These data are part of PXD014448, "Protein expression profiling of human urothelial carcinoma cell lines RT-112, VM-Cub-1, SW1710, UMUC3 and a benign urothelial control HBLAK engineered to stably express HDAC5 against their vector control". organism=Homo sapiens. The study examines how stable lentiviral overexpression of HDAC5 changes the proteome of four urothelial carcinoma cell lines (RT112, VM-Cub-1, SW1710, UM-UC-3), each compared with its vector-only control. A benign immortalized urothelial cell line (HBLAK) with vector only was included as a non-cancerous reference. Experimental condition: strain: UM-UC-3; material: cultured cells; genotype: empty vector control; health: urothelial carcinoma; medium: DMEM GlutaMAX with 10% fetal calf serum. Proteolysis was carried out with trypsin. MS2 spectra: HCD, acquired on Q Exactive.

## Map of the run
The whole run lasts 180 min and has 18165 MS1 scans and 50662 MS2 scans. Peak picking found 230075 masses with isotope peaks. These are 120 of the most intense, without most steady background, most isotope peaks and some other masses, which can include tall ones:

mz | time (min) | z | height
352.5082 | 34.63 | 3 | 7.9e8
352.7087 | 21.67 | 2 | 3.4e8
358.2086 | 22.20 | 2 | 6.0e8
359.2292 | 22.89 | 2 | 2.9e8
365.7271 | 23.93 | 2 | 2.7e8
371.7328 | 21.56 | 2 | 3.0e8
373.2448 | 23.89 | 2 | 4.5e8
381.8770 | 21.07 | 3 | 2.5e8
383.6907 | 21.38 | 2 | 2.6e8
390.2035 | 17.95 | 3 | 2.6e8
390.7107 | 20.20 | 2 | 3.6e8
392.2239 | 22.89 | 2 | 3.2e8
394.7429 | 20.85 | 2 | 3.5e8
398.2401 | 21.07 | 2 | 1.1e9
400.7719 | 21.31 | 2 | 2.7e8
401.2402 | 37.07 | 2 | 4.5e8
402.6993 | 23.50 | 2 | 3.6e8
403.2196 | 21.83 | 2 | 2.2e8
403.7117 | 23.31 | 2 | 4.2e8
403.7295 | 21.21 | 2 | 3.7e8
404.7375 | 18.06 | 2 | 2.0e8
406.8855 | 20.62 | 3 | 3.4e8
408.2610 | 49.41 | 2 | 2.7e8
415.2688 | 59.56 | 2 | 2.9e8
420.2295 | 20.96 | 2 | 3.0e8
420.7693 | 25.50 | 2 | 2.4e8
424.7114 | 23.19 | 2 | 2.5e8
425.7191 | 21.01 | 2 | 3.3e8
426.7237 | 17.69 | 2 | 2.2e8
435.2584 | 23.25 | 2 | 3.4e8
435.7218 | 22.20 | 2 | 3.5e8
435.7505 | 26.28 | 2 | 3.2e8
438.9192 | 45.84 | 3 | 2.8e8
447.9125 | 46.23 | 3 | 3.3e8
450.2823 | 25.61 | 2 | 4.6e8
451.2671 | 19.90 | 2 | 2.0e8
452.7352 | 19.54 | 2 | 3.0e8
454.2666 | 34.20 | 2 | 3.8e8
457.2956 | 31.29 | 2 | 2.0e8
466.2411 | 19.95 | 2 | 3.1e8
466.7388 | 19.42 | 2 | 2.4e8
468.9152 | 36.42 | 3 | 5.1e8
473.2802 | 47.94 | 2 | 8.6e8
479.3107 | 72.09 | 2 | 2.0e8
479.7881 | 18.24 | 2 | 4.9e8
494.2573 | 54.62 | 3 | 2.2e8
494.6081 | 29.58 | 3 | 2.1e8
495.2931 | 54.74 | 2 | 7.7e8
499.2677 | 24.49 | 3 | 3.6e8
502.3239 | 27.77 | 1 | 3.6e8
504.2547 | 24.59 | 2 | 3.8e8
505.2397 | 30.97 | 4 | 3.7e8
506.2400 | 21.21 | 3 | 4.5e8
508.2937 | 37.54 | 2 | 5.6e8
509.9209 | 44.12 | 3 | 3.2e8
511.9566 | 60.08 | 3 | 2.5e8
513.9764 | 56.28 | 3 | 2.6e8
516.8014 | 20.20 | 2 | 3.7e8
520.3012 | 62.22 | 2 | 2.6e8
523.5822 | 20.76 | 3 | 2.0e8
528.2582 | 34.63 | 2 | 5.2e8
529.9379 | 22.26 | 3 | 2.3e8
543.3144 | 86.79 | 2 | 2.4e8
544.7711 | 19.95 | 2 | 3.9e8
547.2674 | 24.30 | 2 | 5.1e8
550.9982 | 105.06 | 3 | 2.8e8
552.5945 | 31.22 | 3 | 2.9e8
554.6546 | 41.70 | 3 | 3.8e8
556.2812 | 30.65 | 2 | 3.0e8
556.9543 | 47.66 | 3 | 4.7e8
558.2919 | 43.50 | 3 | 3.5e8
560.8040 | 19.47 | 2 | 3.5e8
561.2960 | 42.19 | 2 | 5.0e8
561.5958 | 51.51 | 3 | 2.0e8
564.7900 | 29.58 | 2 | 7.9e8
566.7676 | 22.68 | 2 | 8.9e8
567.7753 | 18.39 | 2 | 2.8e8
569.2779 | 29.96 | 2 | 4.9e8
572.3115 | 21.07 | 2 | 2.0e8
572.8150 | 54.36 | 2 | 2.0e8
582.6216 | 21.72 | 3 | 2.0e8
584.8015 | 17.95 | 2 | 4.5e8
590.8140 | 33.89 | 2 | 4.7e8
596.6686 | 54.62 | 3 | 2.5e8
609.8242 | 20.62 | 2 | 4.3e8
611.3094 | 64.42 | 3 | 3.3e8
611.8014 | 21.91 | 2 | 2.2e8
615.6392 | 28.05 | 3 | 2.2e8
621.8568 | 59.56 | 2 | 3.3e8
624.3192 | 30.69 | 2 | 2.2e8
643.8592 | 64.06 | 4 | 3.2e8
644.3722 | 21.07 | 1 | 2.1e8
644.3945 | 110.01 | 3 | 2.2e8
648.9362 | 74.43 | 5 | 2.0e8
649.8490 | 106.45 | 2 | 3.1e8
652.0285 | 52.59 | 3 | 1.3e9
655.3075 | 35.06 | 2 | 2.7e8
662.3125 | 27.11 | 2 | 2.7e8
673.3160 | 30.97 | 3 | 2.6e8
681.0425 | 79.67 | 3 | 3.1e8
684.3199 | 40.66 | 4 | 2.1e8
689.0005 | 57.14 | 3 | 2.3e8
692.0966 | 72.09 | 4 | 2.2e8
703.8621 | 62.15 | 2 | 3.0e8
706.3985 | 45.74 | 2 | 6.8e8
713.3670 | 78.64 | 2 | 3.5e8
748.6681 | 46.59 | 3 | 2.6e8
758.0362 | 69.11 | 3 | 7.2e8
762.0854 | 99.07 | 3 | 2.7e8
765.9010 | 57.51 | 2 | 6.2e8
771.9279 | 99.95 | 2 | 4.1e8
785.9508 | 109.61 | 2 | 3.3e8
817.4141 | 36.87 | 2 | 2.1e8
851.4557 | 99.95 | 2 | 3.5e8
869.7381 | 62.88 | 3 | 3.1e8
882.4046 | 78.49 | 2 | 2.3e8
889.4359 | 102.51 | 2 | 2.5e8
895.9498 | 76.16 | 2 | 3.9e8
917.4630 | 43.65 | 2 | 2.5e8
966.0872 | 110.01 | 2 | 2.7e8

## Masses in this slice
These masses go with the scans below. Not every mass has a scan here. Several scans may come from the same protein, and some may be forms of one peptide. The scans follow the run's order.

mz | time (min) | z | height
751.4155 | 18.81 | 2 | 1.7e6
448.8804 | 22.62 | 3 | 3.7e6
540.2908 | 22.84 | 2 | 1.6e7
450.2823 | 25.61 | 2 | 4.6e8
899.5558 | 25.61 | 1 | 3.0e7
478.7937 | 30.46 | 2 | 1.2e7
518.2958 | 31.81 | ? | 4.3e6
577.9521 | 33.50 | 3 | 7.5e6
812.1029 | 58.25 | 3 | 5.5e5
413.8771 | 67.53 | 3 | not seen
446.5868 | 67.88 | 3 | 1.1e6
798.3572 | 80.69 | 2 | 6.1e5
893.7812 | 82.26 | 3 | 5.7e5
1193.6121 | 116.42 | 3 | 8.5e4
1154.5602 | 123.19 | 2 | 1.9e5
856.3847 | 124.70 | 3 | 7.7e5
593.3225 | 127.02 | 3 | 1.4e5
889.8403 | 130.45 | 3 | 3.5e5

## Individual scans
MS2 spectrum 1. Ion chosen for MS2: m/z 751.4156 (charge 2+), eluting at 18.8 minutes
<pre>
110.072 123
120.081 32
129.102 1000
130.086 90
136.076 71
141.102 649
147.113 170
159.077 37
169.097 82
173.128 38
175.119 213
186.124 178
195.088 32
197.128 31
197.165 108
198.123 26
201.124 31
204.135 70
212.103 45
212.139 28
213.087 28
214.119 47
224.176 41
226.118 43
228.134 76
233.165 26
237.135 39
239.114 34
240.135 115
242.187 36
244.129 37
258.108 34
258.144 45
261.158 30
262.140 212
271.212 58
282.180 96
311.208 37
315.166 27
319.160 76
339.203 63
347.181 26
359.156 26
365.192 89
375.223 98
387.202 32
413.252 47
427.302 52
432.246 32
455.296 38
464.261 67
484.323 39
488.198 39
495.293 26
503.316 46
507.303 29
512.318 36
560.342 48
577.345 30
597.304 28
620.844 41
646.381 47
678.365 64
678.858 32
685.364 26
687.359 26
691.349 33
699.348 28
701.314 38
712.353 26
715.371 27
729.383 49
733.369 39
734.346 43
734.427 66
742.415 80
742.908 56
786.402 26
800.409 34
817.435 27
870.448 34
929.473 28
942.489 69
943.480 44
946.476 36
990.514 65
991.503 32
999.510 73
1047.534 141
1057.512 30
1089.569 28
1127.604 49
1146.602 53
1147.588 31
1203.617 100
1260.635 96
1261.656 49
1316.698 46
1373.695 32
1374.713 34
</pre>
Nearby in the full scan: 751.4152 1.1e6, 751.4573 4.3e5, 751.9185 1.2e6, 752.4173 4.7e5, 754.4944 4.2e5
Peak assignments:
ion	m/z
y1-H2O	129.102
y1-NH3	130.086
y1	147.113
b2-H2O	224.176
b2	242.187
y2-H2O	244.129
y2	262.140
int NVT	315.166
b3-NH3	339.203
int TEQ	359.156
y3	375.223
a4	427.302
b4	455.296
int TEQE	488.198
y4	560.342
b10++	620.844
b11++	678.365
y11-NH3++	678.858
y11++	687.359
prec-H2O++	742.415
prec-NH3++	742.908
y6-NH3	800.409
y6	817.435
y7-NH3	929.473
b8	942.489
y7	946.476
y8	1047.534
b9	1127.604
y9	1146.602
y10	1260.635
Peptide matches: {"KLNVTEQEK[+57.0215]IDK": "45%", "KLNVTEQE[+57.0215]KIDK": "20%", "[+57.0215]-KLNVTEQEKIDK": "5%"}
Protein: Alpha-enolase (ENO1, P06733), if the peptide is right

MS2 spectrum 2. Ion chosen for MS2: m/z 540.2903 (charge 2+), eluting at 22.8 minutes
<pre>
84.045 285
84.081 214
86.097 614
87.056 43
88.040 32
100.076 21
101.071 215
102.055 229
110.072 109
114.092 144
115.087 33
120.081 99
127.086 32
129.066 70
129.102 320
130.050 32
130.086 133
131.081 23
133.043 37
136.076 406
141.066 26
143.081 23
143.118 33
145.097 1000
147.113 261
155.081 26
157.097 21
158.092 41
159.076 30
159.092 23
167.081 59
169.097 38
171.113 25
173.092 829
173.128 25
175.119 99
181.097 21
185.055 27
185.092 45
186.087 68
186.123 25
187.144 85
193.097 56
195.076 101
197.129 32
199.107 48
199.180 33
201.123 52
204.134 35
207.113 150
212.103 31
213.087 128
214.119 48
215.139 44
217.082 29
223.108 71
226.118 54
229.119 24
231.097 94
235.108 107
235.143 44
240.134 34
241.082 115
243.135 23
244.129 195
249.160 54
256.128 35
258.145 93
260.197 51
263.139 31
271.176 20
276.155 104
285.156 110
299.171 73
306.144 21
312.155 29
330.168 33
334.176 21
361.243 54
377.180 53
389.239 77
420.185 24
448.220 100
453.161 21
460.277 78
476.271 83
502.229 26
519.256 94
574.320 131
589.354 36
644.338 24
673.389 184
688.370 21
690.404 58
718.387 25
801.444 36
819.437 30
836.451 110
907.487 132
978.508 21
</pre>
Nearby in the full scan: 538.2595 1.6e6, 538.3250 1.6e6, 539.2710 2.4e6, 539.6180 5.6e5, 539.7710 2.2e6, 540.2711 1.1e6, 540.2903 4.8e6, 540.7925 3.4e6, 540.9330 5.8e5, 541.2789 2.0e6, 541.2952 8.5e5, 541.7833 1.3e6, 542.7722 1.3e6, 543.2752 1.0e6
Peak assignments:
ion	m/z
imm. E-H2O	84.045
imm. K-NH3	84.081
imm. L/I	86.097
imm. N	87.056
imm. E	102.055
int AA-CO	115.087
y1-H2O	129.102
y1-NH3	130.086
imm. Y	136.076
int AA	143.081
a2	145.097
y1	147.113
b2-H2O	155.081
int NA-CO	158.092
b2	173.092
int NA	186.087
int VN-CO	186.123
int AY-CO	207.113
int VN	214.119
int IE-CO	215.139
b3-H2O	226.118
int AY	235.108
int YV-CO	235.143
int IE	243.135
b3	244.129
y2-H2O	258.145
int YV	263.139
y2	276.155
int VNA	285.156
int NAI	299.171
int AAY	306.144
int AYV	334.176
int YVN	377.180
y3	389.239
int AYVN	448.220
y4	460.277
y5	574.320
y6	673.389
y7	836.451
y8	907.487
Peptide matches: {"TAAYVNAIEK": "99%"}
Protein: Glutamate dehydrogenase 1, mitochondrial (GLUD1, P00367) (or a close relative)

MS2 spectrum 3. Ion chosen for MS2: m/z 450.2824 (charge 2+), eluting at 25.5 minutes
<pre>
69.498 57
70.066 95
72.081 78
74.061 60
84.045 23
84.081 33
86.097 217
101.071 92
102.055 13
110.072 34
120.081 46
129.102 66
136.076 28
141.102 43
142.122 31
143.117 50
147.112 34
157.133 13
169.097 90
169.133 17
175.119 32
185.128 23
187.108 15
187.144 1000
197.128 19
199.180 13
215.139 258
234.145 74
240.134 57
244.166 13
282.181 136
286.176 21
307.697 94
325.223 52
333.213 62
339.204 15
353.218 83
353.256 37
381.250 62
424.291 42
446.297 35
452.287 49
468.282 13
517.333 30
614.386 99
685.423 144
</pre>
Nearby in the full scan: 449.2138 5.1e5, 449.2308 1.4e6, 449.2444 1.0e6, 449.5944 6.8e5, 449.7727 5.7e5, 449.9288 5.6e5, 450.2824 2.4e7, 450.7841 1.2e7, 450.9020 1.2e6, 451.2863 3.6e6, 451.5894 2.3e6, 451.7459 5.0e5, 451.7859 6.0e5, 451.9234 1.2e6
Peak assignments:
ion	m/z
imm. P	70.066
imm. V	72.081
a1	74.061
imm. K-NH3	84.081
imm. L/I	86.097
y1-H2O	129.102
int AP-CO	141.102
y1	147.112
int IA-CO	157.133
int AP	169.097
int IA	185.128
int VS	187.108
a2	187.144
b2-H2O	197.128
b2	215.139
y2	234.145
int APA	240.134
int IAP	282.181
b3	286.176
y6++	307.697
y3	333.213
int IAPA	353.218
int PALV	381.250
y4	446.297
int PALVS	468.282
y5	517.333
y6	614.386
y7	685.423
Peptide matches: {"TIAPALVSK": "99%"}
Protein: Alpha-enolase (ENO1, P06733)

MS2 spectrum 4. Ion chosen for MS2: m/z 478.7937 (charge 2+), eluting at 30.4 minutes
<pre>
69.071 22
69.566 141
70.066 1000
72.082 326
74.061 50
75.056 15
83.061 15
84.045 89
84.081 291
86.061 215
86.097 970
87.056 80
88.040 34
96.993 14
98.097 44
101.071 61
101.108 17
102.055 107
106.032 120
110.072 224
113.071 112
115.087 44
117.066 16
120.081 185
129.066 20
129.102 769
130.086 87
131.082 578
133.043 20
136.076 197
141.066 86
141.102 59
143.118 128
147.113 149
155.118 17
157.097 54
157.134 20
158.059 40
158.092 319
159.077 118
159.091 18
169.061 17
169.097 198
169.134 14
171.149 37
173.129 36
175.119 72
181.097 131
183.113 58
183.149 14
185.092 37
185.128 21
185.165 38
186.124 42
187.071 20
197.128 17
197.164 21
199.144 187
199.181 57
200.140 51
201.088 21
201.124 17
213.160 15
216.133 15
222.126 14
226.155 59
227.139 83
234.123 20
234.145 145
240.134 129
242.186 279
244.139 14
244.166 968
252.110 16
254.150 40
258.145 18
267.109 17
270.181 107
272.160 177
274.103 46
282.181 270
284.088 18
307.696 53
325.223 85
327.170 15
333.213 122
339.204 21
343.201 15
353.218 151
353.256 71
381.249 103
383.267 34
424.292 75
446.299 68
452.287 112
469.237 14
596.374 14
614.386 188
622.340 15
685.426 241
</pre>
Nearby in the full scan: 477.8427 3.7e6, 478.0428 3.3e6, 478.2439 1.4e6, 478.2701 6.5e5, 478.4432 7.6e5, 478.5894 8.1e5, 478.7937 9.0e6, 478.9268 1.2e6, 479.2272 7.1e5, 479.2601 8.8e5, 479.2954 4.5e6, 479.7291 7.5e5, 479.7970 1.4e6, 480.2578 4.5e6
Compared with scan 3, this peptide measures about 57.02 Da heavier. Recurring here: scan 3's y1, y2, y3, y4, y6, y6++ and y7. Shifted by that mass: scan 3's b2 to 272.160, b3 to 343.201.
Peak assignments:
ion	m/z
imm. P	70.066
imm. V	72.082
imm. T	74.061
imm. K-NH3	84.081
imm. L/I	86.097
imm. K	101.108
y1-H2O	129.102
y1-NH3	130.086
a1	131.082
int AP-CO	141.102
y1	147.113
int IA-CO	157.134
b1	159.077
int AP	169.097
int IA	185.128
int LV-CO	185.165
int LV	213.160
y2-H2O	216.133
y2	234.145
int APA	240.134
a2	244.166
b2-H2O	254.150
b2	272.160
int IAP	282.181
y6++	307.696
y3	333.213
b3	343.201
int IAPA	353.218
int PALV	381.249
y4	446.299
y6-H2O	596.374
y6	614.386
y7	685.426
Peptide matches: {"[+57.0215]-TIAPALVSK": "90%"}
Protein: Alpha-enolase (ENO1, P06733)

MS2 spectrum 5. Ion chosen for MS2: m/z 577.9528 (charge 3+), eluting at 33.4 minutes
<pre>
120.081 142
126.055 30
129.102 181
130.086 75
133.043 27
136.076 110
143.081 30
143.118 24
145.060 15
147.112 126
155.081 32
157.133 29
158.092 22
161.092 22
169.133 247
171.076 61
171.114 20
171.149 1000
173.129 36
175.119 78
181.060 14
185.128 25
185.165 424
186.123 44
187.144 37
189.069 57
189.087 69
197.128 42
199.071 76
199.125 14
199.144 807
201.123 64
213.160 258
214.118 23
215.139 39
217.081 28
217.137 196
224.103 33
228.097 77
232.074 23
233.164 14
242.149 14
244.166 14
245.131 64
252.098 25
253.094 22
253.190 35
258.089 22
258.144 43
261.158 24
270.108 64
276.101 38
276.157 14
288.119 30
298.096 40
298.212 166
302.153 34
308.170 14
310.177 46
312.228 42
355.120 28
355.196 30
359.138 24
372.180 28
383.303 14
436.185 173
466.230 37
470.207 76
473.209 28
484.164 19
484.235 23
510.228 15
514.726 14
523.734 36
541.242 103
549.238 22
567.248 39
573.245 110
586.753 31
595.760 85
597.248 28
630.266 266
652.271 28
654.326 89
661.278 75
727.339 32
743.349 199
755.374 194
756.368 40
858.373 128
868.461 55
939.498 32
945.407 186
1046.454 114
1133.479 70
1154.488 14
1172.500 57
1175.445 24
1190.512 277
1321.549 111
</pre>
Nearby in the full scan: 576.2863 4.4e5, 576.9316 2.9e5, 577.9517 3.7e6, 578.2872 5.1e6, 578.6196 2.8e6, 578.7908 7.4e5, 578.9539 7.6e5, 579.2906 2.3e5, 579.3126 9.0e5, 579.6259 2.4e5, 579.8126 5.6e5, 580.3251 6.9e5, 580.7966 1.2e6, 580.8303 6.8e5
Peak assignments:
ion	m/z
y1-H2O	129.102
y1-NH3	130.086
imm. C(cam)	133.043
int LG-CO	143.118
int GS	145.060
y1	147.112
int ST-CO	161.092
int ST-H2O	171.076
int LG	171.114
a2	171.149
int VL-CO	185.165
int MG	189.069
int ST	189.087
b2	199.144
int VL	213.160
int LM-CO	217.137
int LM	245.131
int MGS-H2O	258.089
y2-H2O	258.144
int MGS	276.101
y2	276.157
int HC[+57.0215]	298.096
b3	298.212
int LMG	302.153
int LGH	308.170
int VVL	312.228
int GHC[+57.0215]	355.120
y6++	372.180
y3	436.185
y8++	473.209
y9-H2O++	514.726
y9++	523.734
y10++	567.248
y4	573.245
y11-H2O++	586.753
y11++	595.760
y5	630.266
y12-H2O++	652.271
y12++	661.278
y6	743.349
y7	858.373
y8	945.407
y9	1046.454
y10	1133.479
y11-H2O	1172.500
y11	1190.512
y12	1321.549
Peptide matches: {"VVVLMGSTSDLGHC[+57.0215]EK": "99%"}
Protein: Bifunctional phosphoribosylaminoimidazole carboxylase/phosphoribosylaminoimidazole succinocarboxamide synthetase (PAICS, P22234)

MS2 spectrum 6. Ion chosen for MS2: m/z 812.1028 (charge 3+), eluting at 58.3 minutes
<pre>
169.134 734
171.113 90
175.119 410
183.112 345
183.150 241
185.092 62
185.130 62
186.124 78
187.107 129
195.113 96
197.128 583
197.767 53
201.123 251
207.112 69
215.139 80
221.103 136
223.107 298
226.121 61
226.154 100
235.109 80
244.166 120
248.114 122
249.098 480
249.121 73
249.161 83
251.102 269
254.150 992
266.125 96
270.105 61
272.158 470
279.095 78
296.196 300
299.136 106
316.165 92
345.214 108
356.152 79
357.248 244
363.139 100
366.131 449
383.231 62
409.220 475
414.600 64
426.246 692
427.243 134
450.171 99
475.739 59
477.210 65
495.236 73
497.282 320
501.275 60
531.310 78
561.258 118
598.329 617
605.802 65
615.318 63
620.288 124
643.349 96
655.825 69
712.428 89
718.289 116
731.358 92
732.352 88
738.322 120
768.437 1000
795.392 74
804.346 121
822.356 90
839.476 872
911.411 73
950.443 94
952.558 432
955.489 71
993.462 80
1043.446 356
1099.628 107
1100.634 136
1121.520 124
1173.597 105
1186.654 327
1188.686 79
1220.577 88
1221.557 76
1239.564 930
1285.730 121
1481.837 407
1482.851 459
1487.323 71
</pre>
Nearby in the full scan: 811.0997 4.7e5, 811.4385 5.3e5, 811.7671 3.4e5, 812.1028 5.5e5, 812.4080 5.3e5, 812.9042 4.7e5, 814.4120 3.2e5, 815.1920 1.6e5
Peak assignments: none
Peptide matches: no reliable match

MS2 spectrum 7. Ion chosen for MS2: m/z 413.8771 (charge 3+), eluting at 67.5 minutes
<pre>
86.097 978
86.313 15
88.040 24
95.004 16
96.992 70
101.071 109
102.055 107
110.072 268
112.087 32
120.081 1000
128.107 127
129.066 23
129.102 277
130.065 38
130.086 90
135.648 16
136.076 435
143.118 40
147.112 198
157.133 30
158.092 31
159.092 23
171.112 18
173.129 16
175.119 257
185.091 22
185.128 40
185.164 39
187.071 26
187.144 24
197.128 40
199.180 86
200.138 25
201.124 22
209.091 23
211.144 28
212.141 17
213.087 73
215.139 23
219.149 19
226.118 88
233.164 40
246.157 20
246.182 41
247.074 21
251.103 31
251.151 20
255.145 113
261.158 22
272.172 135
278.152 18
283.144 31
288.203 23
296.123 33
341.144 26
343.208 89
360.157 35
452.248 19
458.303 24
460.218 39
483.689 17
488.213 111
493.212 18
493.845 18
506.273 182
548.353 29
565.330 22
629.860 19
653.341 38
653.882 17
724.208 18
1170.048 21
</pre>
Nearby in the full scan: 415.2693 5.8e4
Peak assignments:
ion	m/z
imm. D	88.040
a1	101.071
imm. R-NH3	112.087
imm. F	120.081
b1	129.066
imm. Y	136.076
y1-NH3	158.092
y1	175.119
int PD-CO	185.091
int PD	213.087
b2	226.118
y2-NH3	255.145
y2	272.172
b3	341.144
y3	343.208
int PDF	360.157
a4	460.218
b4	488.213
y4	506.273
y5	653.341
Peptide matches: {"[+57.0215]-APDFVFYAPR": "85%"}
Protein: Moesin (MSN, P26038) (or a close relative)

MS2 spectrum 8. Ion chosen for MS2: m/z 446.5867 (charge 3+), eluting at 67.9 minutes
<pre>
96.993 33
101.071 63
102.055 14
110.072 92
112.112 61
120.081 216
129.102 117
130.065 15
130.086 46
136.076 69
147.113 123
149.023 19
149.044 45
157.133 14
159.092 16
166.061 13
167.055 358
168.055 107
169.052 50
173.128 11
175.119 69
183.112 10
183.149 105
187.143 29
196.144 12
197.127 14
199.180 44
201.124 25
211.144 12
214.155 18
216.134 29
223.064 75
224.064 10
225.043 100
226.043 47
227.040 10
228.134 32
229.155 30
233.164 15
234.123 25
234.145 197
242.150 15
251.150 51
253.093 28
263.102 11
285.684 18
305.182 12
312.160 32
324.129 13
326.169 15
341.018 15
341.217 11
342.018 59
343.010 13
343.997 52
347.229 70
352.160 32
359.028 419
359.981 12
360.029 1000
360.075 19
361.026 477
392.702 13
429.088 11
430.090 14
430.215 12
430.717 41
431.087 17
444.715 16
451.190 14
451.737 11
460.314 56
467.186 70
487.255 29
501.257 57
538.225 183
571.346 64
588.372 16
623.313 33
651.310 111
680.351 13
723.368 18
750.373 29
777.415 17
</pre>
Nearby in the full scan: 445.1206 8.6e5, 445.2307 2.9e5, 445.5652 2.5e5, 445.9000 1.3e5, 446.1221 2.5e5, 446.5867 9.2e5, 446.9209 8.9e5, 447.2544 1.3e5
Peak assignments:
ion	m/z
imm. Q	101.071
imm. H	110.072
y1-H2O	129.102
y1-NH3	130.086
y1	147.113
y2-H2O	216.134
y2	234.145
y5-H2O++	285.684
int HDA	324.129
int LVQ	341.217
y3	347.229
b3	352.160
b8-H2O++	430.717
y4	460.314
b4	467.186
b9-H2O++	487.255
b5	538.225
y5-NH3	571.346
y5	588.372
a6	623.313
b6	651.310
b7	750.373
Peptide matches: {"DVHDALVQIISK": "99%"}
Protein: Methionine synthase reductase (MTRR, Q9UBK8)

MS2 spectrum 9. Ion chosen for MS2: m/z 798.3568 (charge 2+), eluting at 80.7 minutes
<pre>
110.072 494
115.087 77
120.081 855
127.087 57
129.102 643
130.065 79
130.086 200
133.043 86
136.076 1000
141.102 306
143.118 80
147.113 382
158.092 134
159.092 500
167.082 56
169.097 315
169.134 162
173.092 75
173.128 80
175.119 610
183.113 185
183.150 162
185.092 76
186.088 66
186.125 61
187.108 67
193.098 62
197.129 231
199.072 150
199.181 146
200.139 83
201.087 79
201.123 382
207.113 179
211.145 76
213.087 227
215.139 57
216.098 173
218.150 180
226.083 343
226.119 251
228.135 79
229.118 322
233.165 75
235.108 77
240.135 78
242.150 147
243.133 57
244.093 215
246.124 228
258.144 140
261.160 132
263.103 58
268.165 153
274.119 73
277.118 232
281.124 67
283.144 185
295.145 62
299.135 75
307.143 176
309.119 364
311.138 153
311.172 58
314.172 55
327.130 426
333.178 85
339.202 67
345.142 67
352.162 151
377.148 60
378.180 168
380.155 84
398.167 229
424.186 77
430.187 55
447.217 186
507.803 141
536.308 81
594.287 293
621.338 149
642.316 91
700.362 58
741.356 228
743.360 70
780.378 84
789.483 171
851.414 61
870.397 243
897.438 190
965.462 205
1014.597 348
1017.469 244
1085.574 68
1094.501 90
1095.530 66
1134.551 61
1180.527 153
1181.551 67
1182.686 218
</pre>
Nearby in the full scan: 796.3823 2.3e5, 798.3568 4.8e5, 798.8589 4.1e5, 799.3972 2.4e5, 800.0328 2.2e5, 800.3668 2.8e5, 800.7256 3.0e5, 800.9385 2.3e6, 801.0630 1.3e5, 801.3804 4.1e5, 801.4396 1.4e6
Peak assignments:
ion	m/z
imm. F	120.081
y1-H2O	129.102
y1-NH3	130.086
imm. Y	136.076
y1	147.113
y2-H2O	200.139
y2-NH3	201.123
a2	216.098
y2	218.150
b2-H2O	226.083
b2	244.093
b3-H2O	327.130
y3	333.178
b3	345.142
int FND	377.148
b4-H2O	398.167
int FEF	424.186
y4	447.217
y5	594.287
y6	741.356
y7	870.397
y8	1017.469
y9	1180.527
Peptide matches: {"ENTAYFEFFNDAK": "99%"}
Protein: Dystonin (DST, Q03001)

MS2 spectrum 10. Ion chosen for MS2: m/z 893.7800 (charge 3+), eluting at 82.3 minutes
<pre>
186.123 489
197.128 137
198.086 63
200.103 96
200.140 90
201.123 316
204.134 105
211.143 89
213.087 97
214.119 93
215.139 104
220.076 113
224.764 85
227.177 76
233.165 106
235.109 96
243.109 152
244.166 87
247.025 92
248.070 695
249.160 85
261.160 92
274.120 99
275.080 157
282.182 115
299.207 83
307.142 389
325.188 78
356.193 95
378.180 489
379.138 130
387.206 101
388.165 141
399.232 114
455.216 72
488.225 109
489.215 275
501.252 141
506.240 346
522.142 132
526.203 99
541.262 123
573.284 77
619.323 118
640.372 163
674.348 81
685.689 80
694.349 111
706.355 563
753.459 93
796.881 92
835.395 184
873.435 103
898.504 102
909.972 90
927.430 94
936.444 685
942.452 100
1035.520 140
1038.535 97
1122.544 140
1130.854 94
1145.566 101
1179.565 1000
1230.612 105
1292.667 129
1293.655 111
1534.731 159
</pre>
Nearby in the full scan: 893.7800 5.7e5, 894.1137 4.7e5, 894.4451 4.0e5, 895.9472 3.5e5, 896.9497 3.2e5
Peak assignments:
ion	m/z
int VN-CO	186.123
int QA	200.103
int VT	201.123
int VN	214.119
a2	220.076
int LL	227.177
int NQ	243.109
b2	248.070
int C[+57.0215]L	274.120
int C[+57.0215]N	275.080
int LK[+57.0215]	299.207
y2	307.142
int NQI	356.193
y3	378.180
int C[+57.0215]LL	387.206
int NC[+57.0215]L	388.165
int K[+57.0215]VN	399.232
y4-H2O	488.225
y4-NH3	489.215
int NC[+57.0215]LL	501.252
y4	506.240
b4	522.142
y5	619.323
b11++	694.349
y6	706.355
y7	835.395
y16++	909.972
y8	936.444
y9	1035.520
y10	1122.544
y11	1179.565
Peptide matches: {"SC[+57.0215]NC[+57.0215]LLLK[+57.0215]VNQIGSVTESLQAC[+57.0215]K": "70%"}
Protein: Alpha-enolase (ENO1, P06733), if the peptide is right

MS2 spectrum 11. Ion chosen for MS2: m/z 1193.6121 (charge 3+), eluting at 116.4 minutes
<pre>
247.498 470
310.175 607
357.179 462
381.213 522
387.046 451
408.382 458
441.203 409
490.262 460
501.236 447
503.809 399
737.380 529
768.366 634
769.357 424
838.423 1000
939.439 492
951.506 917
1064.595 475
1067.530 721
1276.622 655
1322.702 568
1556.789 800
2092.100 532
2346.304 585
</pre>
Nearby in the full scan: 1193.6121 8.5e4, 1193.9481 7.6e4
Peak assignments:
ion	m/z
y2	310.175
y3	381.213
b5	490.262
y6	737.380
y7	838.423
y8	951.506
y9	1064.595
b14	1556.789
Peptide matches: {"GYVGLIWPHSGEIFPTSSSLQQELITNELAYK selected as M+1": "85%"}
Protein: Dystonin (DST, Q03001)

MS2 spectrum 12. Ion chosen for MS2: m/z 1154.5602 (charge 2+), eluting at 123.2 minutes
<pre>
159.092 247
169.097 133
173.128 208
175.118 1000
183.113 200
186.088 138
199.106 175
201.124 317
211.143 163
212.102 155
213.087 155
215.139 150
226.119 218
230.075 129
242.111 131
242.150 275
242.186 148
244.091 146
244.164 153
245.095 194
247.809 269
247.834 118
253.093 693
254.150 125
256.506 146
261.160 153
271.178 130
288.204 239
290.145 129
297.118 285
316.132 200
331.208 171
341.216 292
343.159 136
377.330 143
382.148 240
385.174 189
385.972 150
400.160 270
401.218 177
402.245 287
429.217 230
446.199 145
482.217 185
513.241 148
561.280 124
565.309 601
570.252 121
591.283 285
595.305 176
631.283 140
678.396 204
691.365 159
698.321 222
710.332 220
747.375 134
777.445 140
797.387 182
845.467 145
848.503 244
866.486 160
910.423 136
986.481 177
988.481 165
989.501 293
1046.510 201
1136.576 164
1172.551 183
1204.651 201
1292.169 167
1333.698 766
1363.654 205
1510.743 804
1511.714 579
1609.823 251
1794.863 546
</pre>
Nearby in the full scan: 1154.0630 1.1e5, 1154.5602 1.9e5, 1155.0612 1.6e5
Peak assignments:
ion	m/z
y1	175.118
b2	253.093
b3-H2O	382.148
b3	400.160
y4-H2O	429.217
b4	513.241
y6	591.283
b6	698.321
b7	797.387
b18-NH3++	986.481
y10	989.501
y13	1363.654
y14	1510.743
y15	1609.823
y17	1794.863
Peptide matches: {"HDFLGQVFC[+57.0215]TLGEIVGSQGSR selected as M+1": "90%"}
Protein: Copine-8 (CPNE8, Q86YQ8)

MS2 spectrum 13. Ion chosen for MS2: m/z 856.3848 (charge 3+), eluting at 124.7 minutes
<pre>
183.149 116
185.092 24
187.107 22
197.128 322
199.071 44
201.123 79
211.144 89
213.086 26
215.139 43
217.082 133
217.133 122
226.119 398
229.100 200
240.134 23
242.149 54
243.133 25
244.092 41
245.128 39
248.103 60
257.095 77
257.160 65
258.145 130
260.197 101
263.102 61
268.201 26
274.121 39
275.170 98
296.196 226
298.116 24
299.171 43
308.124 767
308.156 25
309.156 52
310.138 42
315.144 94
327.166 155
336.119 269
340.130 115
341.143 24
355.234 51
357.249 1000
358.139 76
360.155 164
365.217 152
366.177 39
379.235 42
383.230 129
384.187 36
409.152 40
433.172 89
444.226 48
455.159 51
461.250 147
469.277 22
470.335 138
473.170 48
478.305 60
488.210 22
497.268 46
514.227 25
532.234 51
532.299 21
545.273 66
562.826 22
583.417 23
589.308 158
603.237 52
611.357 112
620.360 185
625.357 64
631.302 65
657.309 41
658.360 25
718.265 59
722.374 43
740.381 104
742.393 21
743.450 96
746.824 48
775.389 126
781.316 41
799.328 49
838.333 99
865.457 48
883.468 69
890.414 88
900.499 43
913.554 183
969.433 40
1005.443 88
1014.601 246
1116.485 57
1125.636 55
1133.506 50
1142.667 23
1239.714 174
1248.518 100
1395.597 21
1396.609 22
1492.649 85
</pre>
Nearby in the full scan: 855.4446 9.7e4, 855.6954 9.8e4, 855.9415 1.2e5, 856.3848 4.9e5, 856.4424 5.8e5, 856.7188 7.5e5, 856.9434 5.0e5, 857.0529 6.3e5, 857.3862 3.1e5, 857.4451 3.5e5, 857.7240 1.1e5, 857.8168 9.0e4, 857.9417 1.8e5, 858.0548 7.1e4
Peak assignments:
ion	m/z
y2-H2O	257.160
y2-NH3	258.145
y2	275.170
int PVV	296.196
a2	308.124
int WGA	315.144
b2	336.119
int DPF	360.155
int PVVS	383.230
b3	433.172
y3-NH3	444.226
y3	461.250
int PFDQ	488.210
b4-H2O	514.227
b4	532.234
y5	589.308
int PFDQD	603.237
int PVVSIE	625.357
b5	631.302
int PFDQDD	718.265
y12++	746.824
y6	775.389
y7	890.414
y8	1005.443
y9-NH3	1116.485
y9	1133.506
y10	1248.518
y11	1395.597
y11 13C	1396.609
y12	1492.649
Peptide matches: {"[+57.0215]-DYPVVSIEDPFDQDDWGAWQK": "75%"}
Protein: Alpha-enolase (ENO1, P06733), if the peptide is right

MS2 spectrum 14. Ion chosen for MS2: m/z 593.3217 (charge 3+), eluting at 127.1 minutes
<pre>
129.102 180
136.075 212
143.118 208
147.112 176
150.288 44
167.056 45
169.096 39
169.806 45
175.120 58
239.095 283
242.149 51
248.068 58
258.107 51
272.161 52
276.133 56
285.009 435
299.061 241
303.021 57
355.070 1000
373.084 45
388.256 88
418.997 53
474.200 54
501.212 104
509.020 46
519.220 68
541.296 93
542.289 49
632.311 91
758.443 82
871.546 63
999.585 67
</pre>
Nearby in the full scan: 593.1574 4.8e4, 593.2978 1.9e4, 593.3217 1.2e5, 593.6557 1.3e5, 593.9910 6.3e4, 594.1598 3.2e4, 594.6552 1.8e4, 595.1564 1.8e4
Peak assignments:
ion	m/z
y1-H2O	129.102
a1	143.118
y1	147.112
int AGI	242.149
int EAG	258.107
b2	272.161
y4	388.256
b4-H2O	501.212
b4	519.220
b5	632.311
y7	758.443
y9	999.585
Peptide matches: {"[+57.0215]-ITSC[+57.0215]IFQLLQEAGIK": "70%"}
Protein: Bifunctional phosphoribosylaminoimidazole carboxylase/phosphoribosylaminoimidazole succinocarboxamide synthetase (PAICS, P22234), if the peptide is right

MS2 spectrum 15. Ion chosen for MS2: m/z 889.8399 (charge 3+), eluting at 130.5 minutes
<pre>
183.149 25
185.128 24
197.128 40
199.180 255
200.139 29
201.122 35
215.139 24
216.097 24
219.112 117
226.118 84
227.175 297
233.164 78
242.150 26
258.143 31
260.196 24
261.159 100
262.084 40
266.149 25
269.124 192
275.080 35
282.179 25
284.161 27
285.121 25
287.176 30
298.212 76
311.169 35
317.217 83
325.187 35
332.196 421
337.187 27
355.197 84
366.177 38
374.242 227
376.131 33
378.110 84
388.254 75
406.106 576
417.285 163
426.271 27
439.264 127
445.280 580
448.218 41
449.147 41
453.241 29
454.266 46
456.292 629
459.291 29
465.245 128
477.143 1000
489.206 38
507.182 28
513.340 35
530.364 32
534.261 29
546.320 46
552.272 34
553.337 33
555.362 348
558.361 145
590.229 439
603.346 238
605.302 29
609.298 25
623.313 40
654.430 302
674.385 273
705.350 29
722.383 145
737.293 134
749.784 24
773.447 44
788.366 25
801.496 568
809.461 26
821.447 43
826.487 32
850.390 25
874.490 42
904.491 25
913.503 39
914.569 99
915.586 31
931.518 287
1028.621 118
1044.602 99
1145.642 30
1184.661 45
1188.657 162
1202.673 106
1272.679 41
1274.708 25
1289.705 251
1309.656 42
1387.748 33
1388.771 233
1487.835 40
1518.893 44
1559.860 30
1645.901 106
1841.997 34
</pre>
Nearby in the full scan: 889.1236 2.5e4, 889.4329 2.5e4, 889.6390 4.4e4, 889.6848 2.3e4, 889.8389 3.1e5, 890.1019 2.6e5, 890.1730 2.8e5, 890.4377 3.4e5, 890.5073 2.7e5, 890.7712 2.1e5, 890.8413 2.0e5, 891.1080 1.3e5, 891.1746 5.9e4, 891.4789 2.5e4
Peak assignments:
ion	m/z
int AL	185.128
int PV	197.128
a2	199.180
int VT	201.122
int FA	219.112
b2	227.175
int IF-CO	233.164
int VSA	258.143
int IF	261.159
int TC[+57.0215]	262.084
int PVS-H2O	266.149
int PGN	269.124
int C[+57.0215]N	275.080
int ALP	282.179
int PVS	284.161
int NPV	311.169
int IFA	332.196
int PVSA	355.197
int PGNP	366.177
b3	374.242
int TC[+57.0215]N	376.131
a4	417.285
y4-NH3	439.264
b4	445.280
int PVSAV	454.266
y4	456.292
int PGNPV	465.245
int PGNPVS	552.272
y5	555.362
b5	558.361
y6	654.430
y7	801.496
b8-NH3	809.461
b8	826.487
y8	914.569
y9	1028.621
y10	1188.657
y11-NH3	1272.679
y11	1289.705
y12	1388.771
y13	1487.835
y15	1645.901
Peptide matches: {"IIFALPGNPVSAVVTC[+57.0215]NLFVVPALR": "99%"}
Protein: Gephyrin (GPHN, Q9NQX3)

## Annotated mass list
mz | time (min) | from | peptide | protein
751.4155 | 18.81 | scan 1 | KLNVTEQEK[+57.0215]IDK (only a guess) | ENO1, if the peptide is right
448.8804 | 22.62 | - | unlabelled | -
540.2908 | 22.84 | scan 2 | TAAYVNAIEK | GLUD1 (or a close relative)
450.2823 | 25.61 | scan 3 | TIAPALVSK | ENO1
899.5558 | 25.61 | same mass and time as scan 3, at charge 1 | TIAPALVSK | ENO1
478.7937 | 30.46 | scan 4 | [+57.0215]-TIAPALVSK | ENO1
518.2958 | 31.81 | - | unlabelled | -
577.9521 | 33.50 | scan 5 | VVVLMGSTSDLGHC[+57.0215]EK | PAICS
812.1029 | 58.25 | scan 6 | unlabelled | -
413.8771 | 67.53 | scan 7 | [+57.0215]-APDFVFYAPR | MSN (or a close relative)
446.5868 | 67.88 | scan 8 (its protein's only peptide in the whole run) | DVHDALVQIISK | MTRR (rests on one peptide)
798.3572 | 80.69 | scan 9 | ENTAYFEFFNDAK | DST
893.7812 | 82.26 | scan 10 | SC[+57.0215]NC[+57.0215]LLLK[+57.0215]VNQIGSVTESLQAC[+57.0215]K (uncertain) | ENO1, if the peptide is right
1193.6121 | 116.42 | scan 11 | GYVGLIWPHSGEIFPTSSSLQQELITNELAYK selected as M+1 | DST
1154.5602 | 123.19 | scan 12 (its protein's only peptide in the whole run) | HDFLGQVFC[+57.0215]TLGEIVGSQGSR selected as M+1 | CPNE8 (rests on one peptide)
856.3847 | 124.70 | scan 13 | [+57.0215]-DYPVVSIEDPFDQDDWGAWQK (uncertain) | ENO1, if the peptide is right
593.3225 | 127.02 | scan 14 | [+57.0215]-ITSC[+57.0215]IFQLLQEAGIK (uncertain) | PAICS, if the peptide is right
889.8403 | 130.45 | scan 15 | IIFALPGNPVSAVVTC[+57.0215]NLFVVPALR | GPHN

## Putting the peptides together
- Scans 9 and 11: 2 peptides of Dystonin (DST, Q03001). These scans cover residues 803-815 and 1857-1888 of its 7570 residues.